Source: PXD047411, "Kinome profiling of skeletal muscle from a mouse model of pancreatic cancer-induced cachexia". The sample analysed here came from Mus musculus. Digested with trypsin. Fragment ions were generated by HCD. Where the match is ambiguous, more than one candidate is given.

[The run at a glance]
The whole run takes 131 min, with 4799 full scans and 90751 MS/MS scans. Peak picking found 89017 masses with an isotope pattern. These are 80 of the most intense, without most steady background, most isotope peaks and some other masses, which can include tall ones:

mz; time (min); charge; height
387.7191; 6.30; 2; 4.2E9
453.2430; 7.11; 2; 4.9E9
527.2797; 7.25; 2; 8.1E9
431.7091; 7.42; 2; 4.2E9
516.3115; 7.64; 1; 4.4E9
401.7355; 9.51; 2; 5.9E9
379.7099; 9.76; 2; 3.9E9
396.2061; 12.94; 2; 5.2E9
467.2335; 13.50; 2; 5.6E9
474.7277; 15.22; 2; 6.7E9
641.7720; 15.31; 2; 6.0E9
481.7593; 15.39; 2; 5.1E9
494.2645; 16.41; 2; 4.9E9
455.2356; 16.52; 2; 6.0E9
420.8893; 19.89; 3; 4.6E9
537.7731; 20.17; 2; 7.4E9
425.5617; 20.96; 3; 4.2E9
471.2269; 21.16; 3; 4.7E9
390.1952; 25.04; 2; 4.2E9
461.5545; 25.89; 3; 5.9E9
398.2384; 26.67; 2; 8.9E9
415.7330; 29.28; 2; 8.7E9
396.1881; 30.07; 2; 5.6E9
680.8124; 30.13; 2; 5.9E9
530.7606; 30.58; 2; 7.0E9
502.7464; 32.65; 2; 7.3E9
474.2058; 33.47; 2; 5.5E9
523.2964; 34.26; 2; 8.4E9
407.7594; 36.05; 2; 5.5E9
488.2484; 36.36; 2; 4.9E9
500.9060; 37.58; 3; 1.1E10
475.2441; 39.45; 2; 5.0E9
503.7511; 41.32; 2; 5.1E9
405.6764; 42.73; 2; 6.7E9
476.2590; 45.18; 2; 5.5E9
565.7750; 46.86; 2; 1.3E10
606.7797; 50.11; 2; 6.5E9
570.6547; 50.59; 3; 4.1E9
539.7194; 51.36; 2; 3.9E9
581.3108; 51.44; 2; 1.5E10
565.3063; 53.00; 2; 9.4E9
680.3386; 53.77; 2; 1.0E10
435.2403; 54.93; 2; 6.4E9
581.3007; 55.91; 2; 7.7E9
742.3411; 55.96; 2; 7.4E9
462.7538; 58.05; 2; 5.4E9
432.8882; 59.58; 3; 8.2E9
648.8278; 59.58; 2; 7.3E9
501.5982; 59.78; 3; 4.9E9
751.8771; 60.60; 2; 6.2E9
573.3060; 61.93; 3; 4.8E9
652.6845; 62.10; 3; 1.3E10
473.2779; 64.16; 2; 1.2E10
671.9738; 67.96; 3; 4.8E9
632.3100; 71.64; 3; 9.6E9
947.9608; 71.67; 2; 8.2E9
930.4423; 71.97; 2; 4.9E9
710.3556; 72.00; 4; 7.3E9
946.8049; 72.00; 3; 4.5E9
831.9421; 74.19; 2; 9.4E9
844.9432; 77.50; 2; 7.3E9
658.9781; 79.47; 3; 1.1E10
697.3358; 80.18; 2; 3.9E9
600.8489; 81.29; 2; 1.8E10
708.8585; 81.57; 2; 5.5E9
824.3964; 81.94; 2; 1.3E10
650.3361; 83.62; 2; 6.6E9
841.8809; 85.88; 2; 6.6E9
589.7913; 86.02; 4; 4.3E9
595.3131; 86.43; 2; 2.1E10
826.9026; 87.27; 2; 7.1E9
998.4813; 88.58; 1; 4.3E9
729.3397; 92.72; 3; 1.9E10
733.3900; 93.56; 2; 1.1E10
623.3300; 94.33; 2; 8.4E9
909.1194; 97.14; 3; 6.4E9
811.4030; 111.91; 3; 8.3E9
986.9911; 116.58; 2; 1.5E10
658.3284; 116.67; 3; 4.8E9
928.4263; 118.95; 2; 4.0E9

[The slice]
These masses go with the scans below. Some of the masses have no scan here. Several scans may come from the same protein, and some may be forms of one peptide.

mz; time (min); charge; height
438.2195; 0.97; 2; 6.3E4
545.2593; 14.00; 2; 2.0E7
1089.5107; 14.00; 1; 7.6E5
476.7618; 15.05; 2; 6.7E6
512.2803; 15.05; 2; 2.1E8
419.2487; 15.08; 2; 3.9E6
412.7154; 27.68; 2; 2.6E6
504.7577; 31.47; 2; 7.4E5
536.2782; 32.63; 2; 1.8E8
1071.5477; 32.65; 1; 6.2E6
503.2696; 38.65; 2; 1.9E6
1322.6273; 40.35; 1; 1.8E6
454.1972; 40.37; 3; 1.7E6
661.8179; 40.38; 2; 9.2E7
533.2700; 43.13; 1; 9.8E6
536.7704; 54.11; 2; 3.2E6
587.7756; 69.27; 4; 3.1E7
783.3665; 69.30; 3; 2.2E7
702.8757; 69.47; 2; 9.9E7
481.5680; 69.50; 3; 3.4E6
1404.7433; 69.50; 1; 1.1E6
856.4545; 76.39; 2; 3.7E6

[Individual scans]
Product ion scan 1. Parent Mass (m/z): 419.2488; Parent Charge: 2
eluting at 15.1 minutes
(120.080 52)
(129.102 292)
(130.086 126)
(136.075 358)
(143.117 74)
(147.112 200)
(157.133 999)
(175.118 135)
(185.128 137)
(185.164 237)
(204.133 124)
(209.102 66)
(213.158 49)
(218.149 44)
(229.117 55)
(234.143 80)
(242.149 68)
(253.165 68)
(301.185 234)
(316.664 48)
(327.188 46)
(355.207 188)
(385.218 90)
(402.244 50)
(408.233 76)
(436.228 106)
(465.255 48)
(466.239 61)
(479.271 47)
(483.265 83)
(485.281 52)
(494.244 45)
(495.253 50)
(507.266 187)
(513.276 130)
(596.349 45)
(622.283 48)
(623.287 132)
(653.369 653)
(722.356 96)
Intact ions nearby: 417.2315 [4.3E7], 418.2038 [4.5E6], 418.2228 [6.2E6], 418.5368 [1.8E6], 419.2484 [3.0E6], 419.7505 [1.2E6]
Peaks accounted for:
m/z 147.112: y1 +K
m/z 218.149: y2 +A
m/z 355.207: y3 +H
m/z 483.265: y4 +Q
m/z 596.349: y5 +I
m/z 653.369: y6 +G
m/z 327.188: y6^2
m/z 185.128: b2 +AI
m/z 242.149: b3 +G
m/z 129.102: y1-H2O
m/z 130.086: y1-NH3
m/z 465.255: y4-H2O
m/z 466.239: y4-NH3
m/z 157.133: a2
m/z 209.102: int. HA
m/z 436.228: int. GIQH
Proposed sequence: AIGIQHAK (very strong, 99%)
Protein: Nebulin (Neb, A0A571BF58)

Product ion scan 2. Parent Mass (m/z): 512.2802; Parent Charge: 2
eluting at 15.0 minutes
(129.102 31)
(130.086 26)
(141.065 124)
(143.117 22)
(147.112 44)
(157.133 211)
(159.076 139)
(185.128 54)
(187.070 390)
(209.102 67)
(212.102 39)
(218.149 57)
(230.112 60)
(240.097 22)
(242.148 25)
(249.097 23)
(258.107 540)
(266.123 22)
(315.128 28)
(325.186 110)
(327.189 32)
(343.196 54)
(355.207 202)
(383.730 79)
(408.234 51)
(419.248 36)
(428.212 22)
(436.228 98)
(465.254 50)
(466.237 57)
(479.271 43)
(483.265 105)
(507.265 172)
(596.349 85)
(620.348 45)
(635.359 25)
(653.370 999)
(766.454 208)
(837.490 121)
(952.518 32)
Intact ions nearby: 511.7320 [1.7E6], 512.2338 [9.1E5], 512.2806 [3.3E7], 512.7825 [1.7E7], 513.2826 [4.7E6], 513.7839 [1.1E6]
Against scan 1, this peptide measures about 186.06 Da heavier. The two peak together, so the shorter may have broken off the longer in the ion source. Shared peaks include scan 1's y1, y2, y3, y4, y5, y6 and y6^2. Moved by the same mass: that scan's b3 to 428.212 (b5 here).
Peaks accounted for:
m/z 147.112: y1 +K
m/z 218.149: y2 +A
m/z 355.207: y3 +H
m/z 483.265: y4 +Q
m/z 596.349: y5 +I
m/z 653.370: y6 +G
m/z 327.189: y6^2
m/z 766.454: y7 +I
m/z 383.730: y7^2
m/z 837.490: y8 +A
m/z 419.248: y8^2
m/z 952.518: y9 +D
m/z 187.070: b2 +AD
m/z 258.107: b3 +A
m/z 428.212: b5 +IG
m/z 129.102: y1-H2O
m/z 130.086: y1-NH3
m/z 465.254: y4-H2O
m/z 466.237: y4-NH3
m/z 240.097: b3-H2O
m/z 159.076: a2
m/z 230.112: a3
m/z 157.133: int. AI-CO
m/z 185.128: int. AI
m/z 209.102: int. HA
m/z 242.148: int. IQ
m/z 266.123: int. QH
m/z 436.228: int. GIQH
Proposed sequence: ADAIGIQHAK (very strong, 99%)
Protein: Nebulin (Neb, A0A571BF58)

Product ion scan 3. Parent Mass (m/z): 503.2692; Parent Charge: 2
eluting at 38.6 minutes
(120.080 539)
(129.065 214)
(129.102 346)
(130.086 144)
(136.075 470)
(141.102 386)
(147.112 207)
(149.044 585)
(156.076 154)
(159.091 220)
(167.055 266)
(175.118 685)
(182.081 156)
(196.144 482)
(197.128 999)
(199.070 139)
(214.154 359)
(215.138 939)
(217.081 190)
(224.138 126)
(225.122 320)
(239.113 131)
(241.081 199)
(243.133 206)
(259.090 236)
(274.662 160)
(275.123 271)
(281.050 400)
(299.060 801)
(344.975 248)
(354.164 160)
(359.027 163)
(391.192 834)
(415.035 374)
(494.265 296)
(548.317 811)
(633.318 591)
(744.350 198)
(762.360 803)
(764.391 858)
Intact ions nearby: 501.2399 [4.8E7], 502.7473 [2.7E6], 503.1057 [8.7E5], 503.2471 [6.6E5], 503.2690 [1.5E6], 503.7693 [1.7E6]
Peaks accounted for:
m/z 175.118: y1 +R
m/z 548.317: y4 +PLY
m/z 274.662: y4^2
m/z 764.391: y6 +SE
m/z 224.138: b2-H2O
m/z 225.122: b2-NH3
m/z 214.154: a2
m/z 494.265: precursor-H2O^2
m/z 136.075: imm. Y
Proposed sequence: QISEPLYR (weak, 55%)
Protein: Nebulin (Neb, A0A571BF58), if the peptide is right

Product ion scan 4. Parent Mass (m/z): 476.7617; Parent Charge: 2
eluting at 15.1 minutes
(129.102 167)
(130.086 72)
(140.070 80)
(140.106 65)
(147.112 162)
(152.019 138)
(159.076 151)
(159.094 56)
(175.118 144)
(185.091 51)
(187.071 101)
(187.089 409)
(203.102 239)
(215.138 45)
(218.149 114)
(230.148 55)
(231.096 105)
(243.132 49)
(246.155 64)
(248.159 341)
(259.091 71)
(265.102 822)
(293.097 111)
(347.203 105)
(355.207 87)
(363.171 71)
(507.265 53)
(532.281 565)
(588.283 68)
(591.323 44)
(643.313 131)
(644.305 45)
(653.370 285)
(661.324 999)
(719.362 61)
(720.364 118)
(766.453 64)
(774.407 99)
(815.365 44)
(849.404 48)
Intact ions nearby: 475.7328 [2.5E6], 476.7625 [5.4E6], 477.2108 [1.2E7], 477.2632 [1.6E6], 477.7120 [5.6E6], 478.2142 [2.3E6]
Compared with scan 2, this peptide measures about 71.04 Da lighter. The two peak together, so the shorter may have broken off the longer in the ion source. The peaks in common include scan 2's y1, y2, y3, y6 and y7. Shifted by that mass: that scan's b3 to 187.071 (b2 here).
Peaks accounted for:
m/z 147.112: y1 +K
m/z 218.149: y2 +A
m/z 355.207: y3 +H
m/z 653.370: y6 +GIQ
m/z 766.453: y7 +I
m/z 187.071: b2 +DA
m/z 129.102: y1-H2O
m/z 130.086: y1-NH3
m/z 159.076: a2
Proposed sequence: DAIGIQHAK (very strong, 99%)
Protein: Nebulin (Neb, A0A571BF58)

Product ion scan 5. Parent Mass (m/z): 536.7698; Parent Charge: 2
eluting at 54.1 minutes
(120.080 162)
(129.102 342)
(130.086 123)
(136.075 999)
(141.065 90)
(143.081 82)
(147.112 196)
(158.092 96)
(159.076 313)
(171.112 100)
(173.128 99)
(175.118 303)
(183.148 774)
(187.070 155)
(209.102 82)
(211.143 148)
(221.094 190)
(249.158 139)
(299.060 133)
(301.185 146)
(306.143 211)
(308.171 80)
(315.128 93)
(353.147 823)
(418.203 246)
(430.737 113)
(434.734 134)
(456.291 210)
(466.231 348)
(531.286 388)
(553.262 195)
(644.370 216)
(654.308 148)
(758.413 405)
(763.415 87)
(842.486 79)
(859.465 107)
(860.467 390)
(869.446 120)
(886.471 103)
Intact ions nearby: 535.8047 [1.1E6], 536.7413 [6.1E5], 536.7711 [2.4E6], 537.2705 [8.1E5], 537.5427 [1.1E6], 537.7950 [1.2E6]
Peaks accounted for:
m/z 175.118: y1 +R
m/z 418.203: y3 +NE
m/z 531.286: y4 +L
m/z 644.370: y5 +L
m/z 758.413: y6 +N
m/z 886.471: y7 +Q
m/z 187.070: b2 +N[Deamidated]A
m/z 315.128: b3 +Q
m/z 158.092: y1-NH3
m/z 869.446: y7-NH3
m/z 434.734: y7-H2O^2
m/z 159.076: a2
Proposed sequence: N[Deamidated]AQNLLNER (very strong, 98%)
Protein: Nebulin (Neb, A0A571BF58)

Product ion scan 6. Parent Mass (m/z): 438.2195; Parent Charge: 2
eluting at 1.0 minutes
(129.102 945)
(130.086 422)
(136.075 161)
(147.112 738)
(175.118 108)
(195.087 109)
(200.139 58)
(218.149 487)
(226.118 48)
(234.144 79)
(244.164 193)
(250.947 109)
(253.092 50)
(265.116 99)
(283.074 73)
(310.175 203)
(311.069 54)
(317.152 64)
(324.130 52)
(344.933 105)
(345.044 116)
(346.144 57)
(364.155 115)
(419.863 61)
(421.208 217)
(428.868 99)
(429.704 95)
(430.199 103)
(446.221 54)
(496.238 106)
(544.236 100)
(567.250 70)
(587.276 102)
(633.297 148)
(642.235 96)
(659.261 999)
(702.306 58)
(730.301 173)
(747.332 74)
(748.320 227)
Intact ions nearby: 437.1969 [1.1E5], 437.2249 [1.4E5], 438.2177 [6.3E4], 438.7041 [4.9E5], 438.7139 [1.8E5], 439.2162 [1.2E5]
Peaks accounted for:
m/z 147.112: y1 +K
m/z 747.332: y6
m/z 200.139: b2 +KA
m/z 129.102: y1-H2O
m/z 130.086: y1-NH3
m/z 429.704: precursor-NH3^2
m/z 136.075: imm. Y
Proposed sequence: KAYNDHK (strong, 90%)
Protein: Nebulin (Neb, A0A571BF58)

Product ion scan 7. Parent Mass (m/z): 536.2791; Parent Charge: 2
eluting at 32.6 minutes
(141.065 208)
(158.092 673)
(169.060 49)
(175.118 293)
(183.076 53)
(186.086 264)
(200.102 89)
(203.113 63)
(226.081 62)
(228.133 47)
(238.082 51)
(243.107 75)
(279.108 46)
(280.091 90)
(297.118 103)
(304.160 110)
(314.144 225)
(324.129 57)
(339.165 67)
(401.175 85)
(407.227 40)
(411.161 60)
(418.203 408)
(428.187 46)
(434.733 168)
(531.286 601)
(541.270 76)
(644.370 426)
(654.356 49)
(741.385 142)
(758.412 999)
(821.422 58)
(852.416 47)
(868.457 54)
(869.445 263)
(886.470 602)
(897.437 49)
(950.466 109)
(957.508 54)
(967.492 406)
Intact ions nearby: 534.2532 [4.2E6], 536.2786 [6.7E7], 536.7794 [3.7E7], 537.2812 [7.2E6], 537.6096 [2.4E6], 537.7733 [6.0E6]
Relative to scan 5, this peptide measures about 0.98 Da lighter. The peaks in common include that scan's y1, y3, y4, y5, y6 and y7. Shifted by that mass: that scan's b2 to 186.086, b3 to 314.144.
Peaks accounted for:
m/z 175.118: y1 +R
m/z 304.160: y2 +E
m/z 418.203: y3 +N
m/z 531.286: y4 +L
m/z 644.370: y5 +L
m/z 758.412: y6 +N
m/z 886.470: y7 +Q
m/z 957.508: y8 +A
m/z 186.086: b2 +NA
m/z 314.144: b3 +Q
m/z 428.187: b4 +N
m/z 541.270: b5 +L
m/z 654.356: b6 +L
m/z 897.437: b8 +NE
m/z 401.175: y3-NH3
m/z 741.385: y6-NH3
m/z 868.457: y7-H2O
m/z 869.445: y7-NH3
m/z 434.733: y7-H2O^2
m/z 169.060: b2-NH3
m/z 297.118: b3-NH3
m/z 411.161: b4-NH3
m/z 158.092: a2
m/z 200.102: int. AQ
m/z 228.133: int. NL
m/z 243.107: int. QN
Proposed sequence: NAQNLLNER (very strong, 99%)
Protein: Nebulin (Neb, A0A571BF58)

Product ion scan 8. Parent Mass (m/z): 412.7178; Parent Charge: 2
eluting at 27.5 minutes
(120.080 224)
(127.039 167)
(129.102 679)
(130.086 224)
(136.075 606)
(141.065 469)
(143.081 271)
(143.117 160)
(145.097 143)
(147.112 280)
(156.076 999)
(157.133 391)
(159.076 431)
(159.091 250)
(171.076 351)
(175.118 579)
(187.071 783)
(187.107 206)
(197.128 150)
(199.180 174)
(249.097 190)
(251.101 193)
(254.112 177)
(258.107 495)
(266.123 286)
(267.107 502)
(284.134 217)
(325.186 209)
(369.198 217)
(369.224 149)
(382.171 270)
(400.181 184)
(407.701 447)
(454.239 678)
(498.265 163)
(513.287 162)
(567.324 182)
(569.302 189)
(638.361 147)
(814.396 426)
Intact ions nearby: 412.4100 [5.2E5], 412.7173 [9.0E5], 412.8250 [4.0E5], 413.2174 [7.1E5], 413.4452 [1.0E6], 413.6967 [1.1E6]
Relative to scan 2, this peptide measures about 199.12 Da lighter. Shared peaks include that scan's b2 and b3. Moved by the same mass: that scan's y4 to 284.134 (y2 here), y6 to 454.239 (y4 here), y7 to 567.324 (y5 here), y8 to 638.361 (y6 here).
Peaks accounted for:
m/z 156.076: y1 +H
m/z 284.134: y2 +Q
m/z 454.239: y4 +GI
m/z 567.324: y5 +I
m/z 638.361: y6 +A
m/z 187.071: b2 +AD
m/z 258.107: b3 +A
m/z 266.123: y2-H2O
m/z 267.107: y2-NH3
m/z 159.076: a2
Proposed sequence: ADAIGIQH (strong, 90%)
Protein: Nebulin (Neb, A0A571BF58)

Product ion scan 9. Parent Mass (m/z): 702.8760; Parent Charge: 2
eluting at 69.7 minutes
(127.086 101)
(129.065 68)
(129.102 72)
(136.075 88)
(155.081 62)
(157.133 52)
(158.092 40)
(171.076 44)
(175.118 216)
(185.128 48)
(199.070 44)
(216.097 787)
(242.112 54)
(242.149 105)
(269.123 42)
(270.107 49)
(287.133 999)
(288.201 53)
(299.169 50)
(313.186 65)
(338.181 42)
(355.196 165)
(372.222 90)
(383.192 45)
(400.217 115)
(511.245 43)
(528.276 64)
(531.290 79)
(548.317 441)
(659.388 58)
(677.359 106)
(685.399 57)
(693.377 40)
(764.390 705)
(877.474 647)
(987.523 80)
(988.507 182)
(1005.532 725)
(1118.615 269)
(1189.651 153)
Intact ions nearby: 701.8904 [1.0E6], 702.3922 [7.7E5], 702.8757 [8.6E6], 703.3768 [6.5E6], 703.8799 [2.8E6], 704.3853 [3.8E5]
Peaks accounted for:
m/z 175.118: y1 +R
m/z 338.181: y2 +Y
m/z 548.317: y4 +PL
m/z 677.359: y5 +E
m/z 764.390: y6 +S
m/z 877.474: y7 +I
m/z 1005.532: y8 +Q
m/z 1118.615: y9 +L
m/z 1189.651: y10 +A
m/z 216.097: b2 +TN
m/z 287.133: b3 +A
m/z 400.217: b4 +L
m/z 528.276: b5 +Q
m/z 158.092: y1-NH3
m/z 531.290: y4-NH3
m/z 987.523: y8-H2O
m/z 988.507: y8-NH3
m/z 199.070: b2-NH3
m/z 269.123: b3-H2O
m/z 270.107: b3-NH3
m/z 383.192: b4-NH3
m/z 511.245: b5-NH3
m/z 372.222: a4
m/z 157.133: int. AL-CO
m/z 185.128: int. AL
m/z 242.149: int. LQ
m/z 299.169: int. NAL
m/z 313.186: int. ALQ
m/z 136.075: imm. Y
Proposed sequence: TNALQISEPLYR (very strong, 99%)
Protein: Nebulin (Neb, A0A571BF58)

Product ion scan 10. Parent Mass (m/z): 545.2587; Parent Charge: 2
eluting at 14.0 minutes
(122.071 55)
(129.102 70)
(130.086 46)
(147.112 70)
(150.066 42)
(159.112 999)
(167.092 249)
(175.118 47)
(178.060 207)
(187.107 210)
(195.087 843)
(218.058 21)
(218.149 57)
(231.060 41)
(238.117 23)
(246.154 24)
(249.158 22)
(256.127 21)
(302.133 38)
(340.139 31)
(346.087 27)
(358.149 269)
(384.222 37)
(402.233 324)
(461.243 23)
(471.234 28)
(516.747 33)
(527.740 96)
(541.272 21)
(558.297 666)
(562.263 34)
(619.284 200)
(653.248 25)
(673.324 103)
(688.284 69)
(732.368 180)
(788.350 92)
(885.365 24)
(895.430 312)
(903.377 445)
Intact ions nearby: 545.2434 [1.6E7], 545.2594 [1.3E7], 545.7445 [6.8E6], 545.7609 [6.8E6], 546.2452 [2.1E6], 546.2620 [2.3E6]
Peaks accounted for:
m/z 147.112: y1 +K
m/z 218.149: y2 +A
m/z 402.233: y4 +PS
m/z 562.263: y5 +C[Carbamidomethyl]
m/z 619.284: y6 +G
m/z 732.368: y7 +I
m/z 895.430: y8 +Y
m/z 516.747: y9^2 +H
m/z 195.087: b2 +GH
m/z 358.149: b3 +Y
m/z 471.234: b4 +I
m/z 688.284: b6 +GC[Carbamidomethyl]
m/z 129.102: y1-H2O
m/z 130.086: y1-NH3
m/z 384.222: y4-H2O
m/z 340.139: b3-H2O
m/z 167.092: a2
m/z 218.058: int. GC[Carbamidomethyl]
m/z 238.117: int. PSA-H2O
m/z 256.127: int. PSA
Proposed sequence: GHYIGC[Carbamidomethyl]PSAK (very strong, 99%)
Protein: Nebulin (Neb, A0A571BF58)
Further peaks fit a co-eluting peptide: SVDDDPNTAR [z=2] - y1 175.118, b2 187.107, y2 246.154, b3 302.133, y4 461.243, y5 558.297, y6 673.324, y7 788.350, y8 903.377

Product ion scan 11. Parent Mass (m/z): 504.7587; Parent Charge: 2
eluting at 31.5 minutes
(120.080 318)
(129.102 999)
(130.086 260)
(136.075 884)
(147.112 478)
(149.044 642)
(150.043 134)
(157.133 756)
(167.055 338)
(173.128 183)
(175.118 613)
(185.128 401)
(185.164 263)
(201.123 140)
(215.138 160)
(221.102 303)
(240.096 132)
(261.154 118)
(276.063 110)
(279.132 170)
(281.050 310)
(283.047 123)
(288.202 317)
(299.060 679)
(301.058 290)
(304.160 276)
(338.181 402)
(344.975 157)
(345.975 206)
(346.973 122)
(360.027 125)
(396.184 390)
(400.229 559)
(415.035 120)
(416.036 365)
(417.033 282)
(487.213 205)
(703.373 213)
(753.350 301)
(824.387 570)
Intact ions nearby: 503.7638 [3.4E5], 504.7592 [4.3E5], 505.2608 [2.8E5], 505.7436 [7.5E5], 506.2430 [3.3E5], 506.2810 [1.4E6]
Peaks accounted for:
m/z 175.118: y1 +R
m/z 338.181: y2 +Y
m/z 753.350: y6
m/z 824.387: y7 +A
m/z 185.128: b2 +AL
m/z 157.133: a2
m/z 136.075: imm. Y
Proposed sequence: ALASNVDYR (very strong, 98%)
Protein: Nebulin (Neb, A0A571BF58)

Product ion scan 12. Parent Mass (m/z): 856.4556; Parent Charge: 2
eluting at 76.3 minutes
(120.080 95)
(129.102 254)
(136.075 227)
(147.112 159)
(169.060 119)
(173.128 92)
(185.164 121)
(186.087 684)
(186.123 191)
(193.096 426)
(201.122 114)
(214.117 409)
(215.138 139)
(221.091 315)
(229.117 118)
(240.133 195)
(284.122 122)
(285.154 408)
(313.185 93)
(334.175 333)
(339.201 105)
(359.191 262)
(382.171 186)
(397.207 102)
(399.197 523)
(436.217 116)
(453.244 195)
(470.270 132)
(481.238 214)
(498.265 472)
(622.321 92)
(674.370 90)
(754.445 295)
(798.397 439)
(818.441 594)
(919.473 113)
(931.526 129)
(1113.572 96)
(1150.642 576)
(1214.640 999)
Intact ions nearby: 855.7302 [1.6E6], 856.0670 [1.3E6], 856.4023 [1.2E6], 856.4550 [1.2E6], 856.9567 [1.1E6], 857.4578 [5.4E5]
Peaks accounted for:
m/z 147.112: y1 +K
m/z 622.321: y5
m/z 818.441: y7 +PV
m/z 931.526: y8 +I
m/z 1214.640: y11 +PAD
m/z 186.087: b2 +AN
m/z 285.154: b3 +V
m/z 399.197: b4 +N
m/z 498.265: b5 +V
m/z 129.102: y1-H2O
m/z 754.445: y7-CH4SO
m/z 1150.642: y11-CH4SO
m/z 169.060: b2-NH3
m/z 382.171: b4-NH3
m/z 481.238: b5-NH3
m/z 470.270: a5
m/z 186.123: int. NV-CO
m/z 201.122: int. DI-CO
m/z 214.117: int. NV
m/z 229.117: int. DI
m/z 284.122: int. PAD
m/z 313.185: int. VNV
m/z 397.207: int. PADI
Proposed sequence: ANVNVPADIPVM[Oxidation]LQSK (very strong, 99%)
Protein: Nebulin (Neb, A0A571BF58)

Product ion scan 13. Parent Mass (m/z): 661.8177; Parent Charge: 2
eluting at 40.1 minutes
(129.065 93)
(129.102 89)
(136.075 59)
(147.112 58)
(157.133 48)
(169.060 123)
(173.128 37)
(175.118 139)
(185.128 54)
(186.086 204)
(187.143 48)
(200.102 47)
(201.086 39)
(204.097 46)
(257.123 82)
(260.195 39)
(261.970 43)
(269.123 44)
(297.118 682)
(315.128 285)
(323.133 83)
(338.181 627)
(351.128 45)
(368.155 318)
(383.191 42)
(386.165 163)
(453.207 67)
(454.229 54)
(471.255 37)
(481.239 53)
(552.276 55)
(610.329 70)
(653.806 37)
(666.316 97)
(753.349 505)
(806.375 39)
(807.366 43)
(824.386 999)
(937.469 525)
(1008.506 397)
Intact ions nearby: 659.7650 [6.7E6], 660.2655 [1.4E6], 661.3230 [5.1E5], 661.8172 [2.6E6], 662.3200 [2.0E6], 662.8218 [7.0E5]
Against scan 11, this peptide measures about 314.12 Da heavier. The peaks in common include that scan's y1, y2, y6 and y7.
Peaks accounted for:
m/z 175.118: y1 +R
m/z 338.181: y2 +Y
m/z 453.207: y3 +D
m/z 552.276: y4 +V
m/z 666.316: y5 +N
m/z 753.349: y6 +S
m/z 824.386: y7 +A
m/z 937.469: y8 +L
m/z 1008.506: y9 +A
m/z 315.128: b3 +EGQ
m/z 386.165: b4 +A
m/z 806.375: y7-H2O
m/z 807.366: y7-NH3
m/z 169.060: b2-H2O
m/z 297.118: b3-H2O
m/z 368.155: b4-H2O
m/z 481.239: b5-H2O
m/z 157.133: int. AL-CO
m/z 185.128: int. AL
m/z 186.086: int. GQ
m/z 200.102: int. QA
m/z 257.123: int. GQA
m/z 136.075: imm. Y
Proposed sequence: EGQALASNVDYR (very strong, 99%)
Protein: Nebulin (Neb, A0A571BF58)

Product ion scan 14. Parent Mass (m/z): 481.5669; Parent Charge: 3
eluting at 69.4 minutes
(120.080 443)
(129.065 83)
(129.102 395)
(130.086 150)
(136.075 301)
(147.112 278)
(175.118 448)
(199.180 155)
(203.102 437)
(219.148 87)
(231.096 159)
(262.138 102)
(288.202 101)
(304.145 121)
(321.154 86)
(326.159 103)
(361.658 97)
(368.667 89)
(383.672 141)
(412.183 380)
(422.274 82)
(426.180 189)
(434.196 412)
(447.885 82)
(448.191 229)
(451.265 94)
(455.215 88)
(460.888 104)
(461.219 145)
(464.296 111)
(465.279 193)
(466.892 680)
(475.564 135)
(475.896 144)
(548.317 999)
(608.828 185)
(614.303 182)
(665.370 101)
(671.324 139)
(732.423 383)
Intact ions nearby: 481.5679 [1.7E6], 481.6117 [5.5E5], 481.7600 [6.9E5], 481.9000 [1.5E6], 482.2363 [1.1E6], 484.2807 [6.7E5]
Peaks accounted for:
m/z 175.118: y1 +R
m/z 451.265: y3 +LY
m/z 548.317: y4 +P
m/z 614.303: y10^2
m/z 671.324: y11^2 +N
m/z 447.885: y11^3
m/z 321.154: y2-NH3
m/z 475.564: precursor-H2O^3
m/z 475.896: precursor-NH3^3
m/z 136.075: imm. Y
Proposed sequence: TNALQISEPLYR, carrying a calcium ion in place of two protons (+37.947 Da) at an undetermined site (weak, 40%)
Protein: Nebulin (Neb, A0A571BF58), if the peptide is right

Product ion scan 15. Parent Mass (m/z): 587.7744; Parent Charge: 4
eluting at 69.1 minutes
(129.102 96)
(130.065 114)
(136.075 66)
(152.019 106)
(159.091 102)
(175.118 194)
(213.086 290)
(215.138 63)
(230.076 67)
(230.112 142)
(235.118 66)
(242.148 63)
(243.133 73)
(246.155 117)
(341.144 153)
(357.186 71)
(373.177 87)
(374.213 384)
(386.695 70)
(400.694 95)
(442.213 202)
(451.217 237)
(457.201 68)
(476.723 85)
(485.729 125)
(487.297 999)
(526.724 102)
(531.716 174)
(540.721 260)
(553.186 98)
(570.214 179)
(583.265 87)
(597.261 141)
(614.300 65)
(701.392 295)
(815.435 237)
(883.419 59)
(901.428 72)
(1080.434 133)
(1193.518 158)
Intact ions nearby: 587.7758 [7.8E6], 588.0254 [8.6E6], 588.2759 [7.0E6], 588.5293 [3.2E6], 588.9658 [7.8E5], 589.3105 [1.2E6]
Peaks accounted for:
m/z 175.118: y1 +R
m/z 246.155: y2 +A
m/z 374.213: y3 +Q
m/z 487.297: y4 +I
m/z 701.392: y6 +DV
m/z 815.435: y7 +N
m/z 1193.518: b9
m/z 597.261: b9^2
m/z 357.186: y3-NH3
m/z 213.086: int. PD
m/z 230.076: int. ND
m/z 242.148: int. IQ
m/z 341.144: int. PDQ
m/z 457.201: int. QNDV
m/z 570.214: int. PDQND
m/z 136.075: imm. Y
m/z 159.091: imm. W
Proposed sequence: QYLHQWSCFPDQNDVIQAR (strong, 90%)
Protein: Nebulin (Neb, A0A571BF58)

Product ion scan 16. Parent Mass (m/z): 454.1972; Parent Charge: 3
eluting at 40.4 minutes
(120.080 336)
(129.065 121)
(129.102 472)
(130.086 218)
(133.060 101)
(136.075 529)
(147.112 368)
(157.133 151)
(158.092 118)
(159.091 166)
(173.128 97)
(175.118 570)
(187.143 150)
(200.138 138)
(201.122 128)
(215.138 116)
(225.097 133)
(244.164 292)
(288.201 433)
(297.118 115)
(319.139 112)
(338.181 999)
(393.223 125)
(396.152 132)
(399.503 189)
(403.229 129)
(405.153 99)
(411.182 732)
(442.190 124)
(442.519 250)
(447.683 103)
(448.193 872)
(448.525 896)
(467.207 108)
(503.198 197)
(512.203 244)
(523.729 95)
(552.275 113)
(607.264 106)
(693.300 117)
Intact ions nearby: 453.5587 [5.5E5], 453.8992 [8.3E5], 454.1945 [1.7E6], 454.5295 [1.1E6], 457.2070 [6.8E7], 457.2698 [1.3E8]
Peaks accounted for:
m/z 175.118: y1 +R
m/z 338.181: y2 +Y
m/z 396.152: y6^2
m/z 523.729: y9^2 +ALA
m/z 411.182: y11^3 +GQ
m/z 158.092: y1-NH3
m/z 607.264: y11-H2O^2
m/z 297.118: b3-H2O
m/z 552.275: b6-H2O
m/z 448.193: precursor-H2O^3
m/z 448.525: precursor-NH3^3
m/z 136.075: imm. Y
Proposed sequence: EGQALASNVDYR with a calcium ion in place of two protons (+37.947 Da); the site is not settled (weak, 40%)
Protein: Nebulin (Neb, A0A571BF58), if the peptide is right

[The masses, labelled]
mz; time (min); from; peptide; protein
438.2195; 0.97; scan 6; KAYNDHK; Neb
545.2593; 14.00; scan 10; GHYIGC[Carbamidomethyl]PSAK; Neb
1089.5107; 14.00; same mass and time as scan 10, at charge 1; GHYIGC[Carbamidomethyl]PSAK; Neb
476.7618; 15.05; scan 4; DAIGIQHAK; Neb
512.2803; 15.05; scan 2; ADAIGIQHAK; Neb
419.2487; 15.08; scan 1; AIGIQHAK; Neb
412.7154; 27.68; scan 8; ADAIGIQH; Neb
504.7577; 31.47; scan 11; ALASNVDYR; Neb
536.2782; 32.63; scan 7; NAQNLLNER; Neb
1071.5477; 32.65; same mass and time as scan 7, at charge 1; NAQNLLNER; Neb
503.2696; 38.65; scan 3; QISEPLYR (uncertain); Neb, if the peptide is right
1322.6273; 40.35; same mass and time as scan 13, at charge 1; EGQALASNVDYR; Neb
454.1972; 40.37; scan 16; EGQALASNVDYR + a calcium ion in place of two protons (+37.947 Da) (site open) (only a guess); Neb, if the peptide is right
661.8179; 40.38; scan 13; EGQALASNVDYR; Neb
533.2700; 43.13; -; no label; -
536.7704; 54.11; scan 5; N[Deamidated]AQNLLNER; Neb
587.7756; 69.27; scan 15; QYLHQWSCFPDQNDVIQAR; Neb
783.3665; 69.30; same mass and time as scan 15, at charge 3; QYLHQWSCFPDQNDVIQAR; Neb
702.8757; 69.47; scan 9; TNALQISEPLYR; Neb
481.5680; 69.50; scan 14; TNALQISEPLYR with a calcium ion in place of two protons (+37.947 Da); the site is not settled (only a guess); Neb, if the peptide is right
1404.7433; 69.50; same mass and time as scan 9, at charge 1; TNALQISEPLYR; Neb
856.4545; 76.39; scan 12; ANVNVPADIPVM[Oxidation]LQSK; Neb

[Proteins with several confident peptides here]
- Scans 1, 2, 4, 5, 6, 7, 8, 9, 10, 11, 12, 13 and 15: 12 peptides of Nebulin (Neb, A0A571BF58). These scans cover residues 4376-4384, 4409-4420, 4428-4443, 4470-4479, 4499-4508, 4530-4536 and 4553-4583 of its 7523 residues. Scans 3, 14 and 16 may belong here too.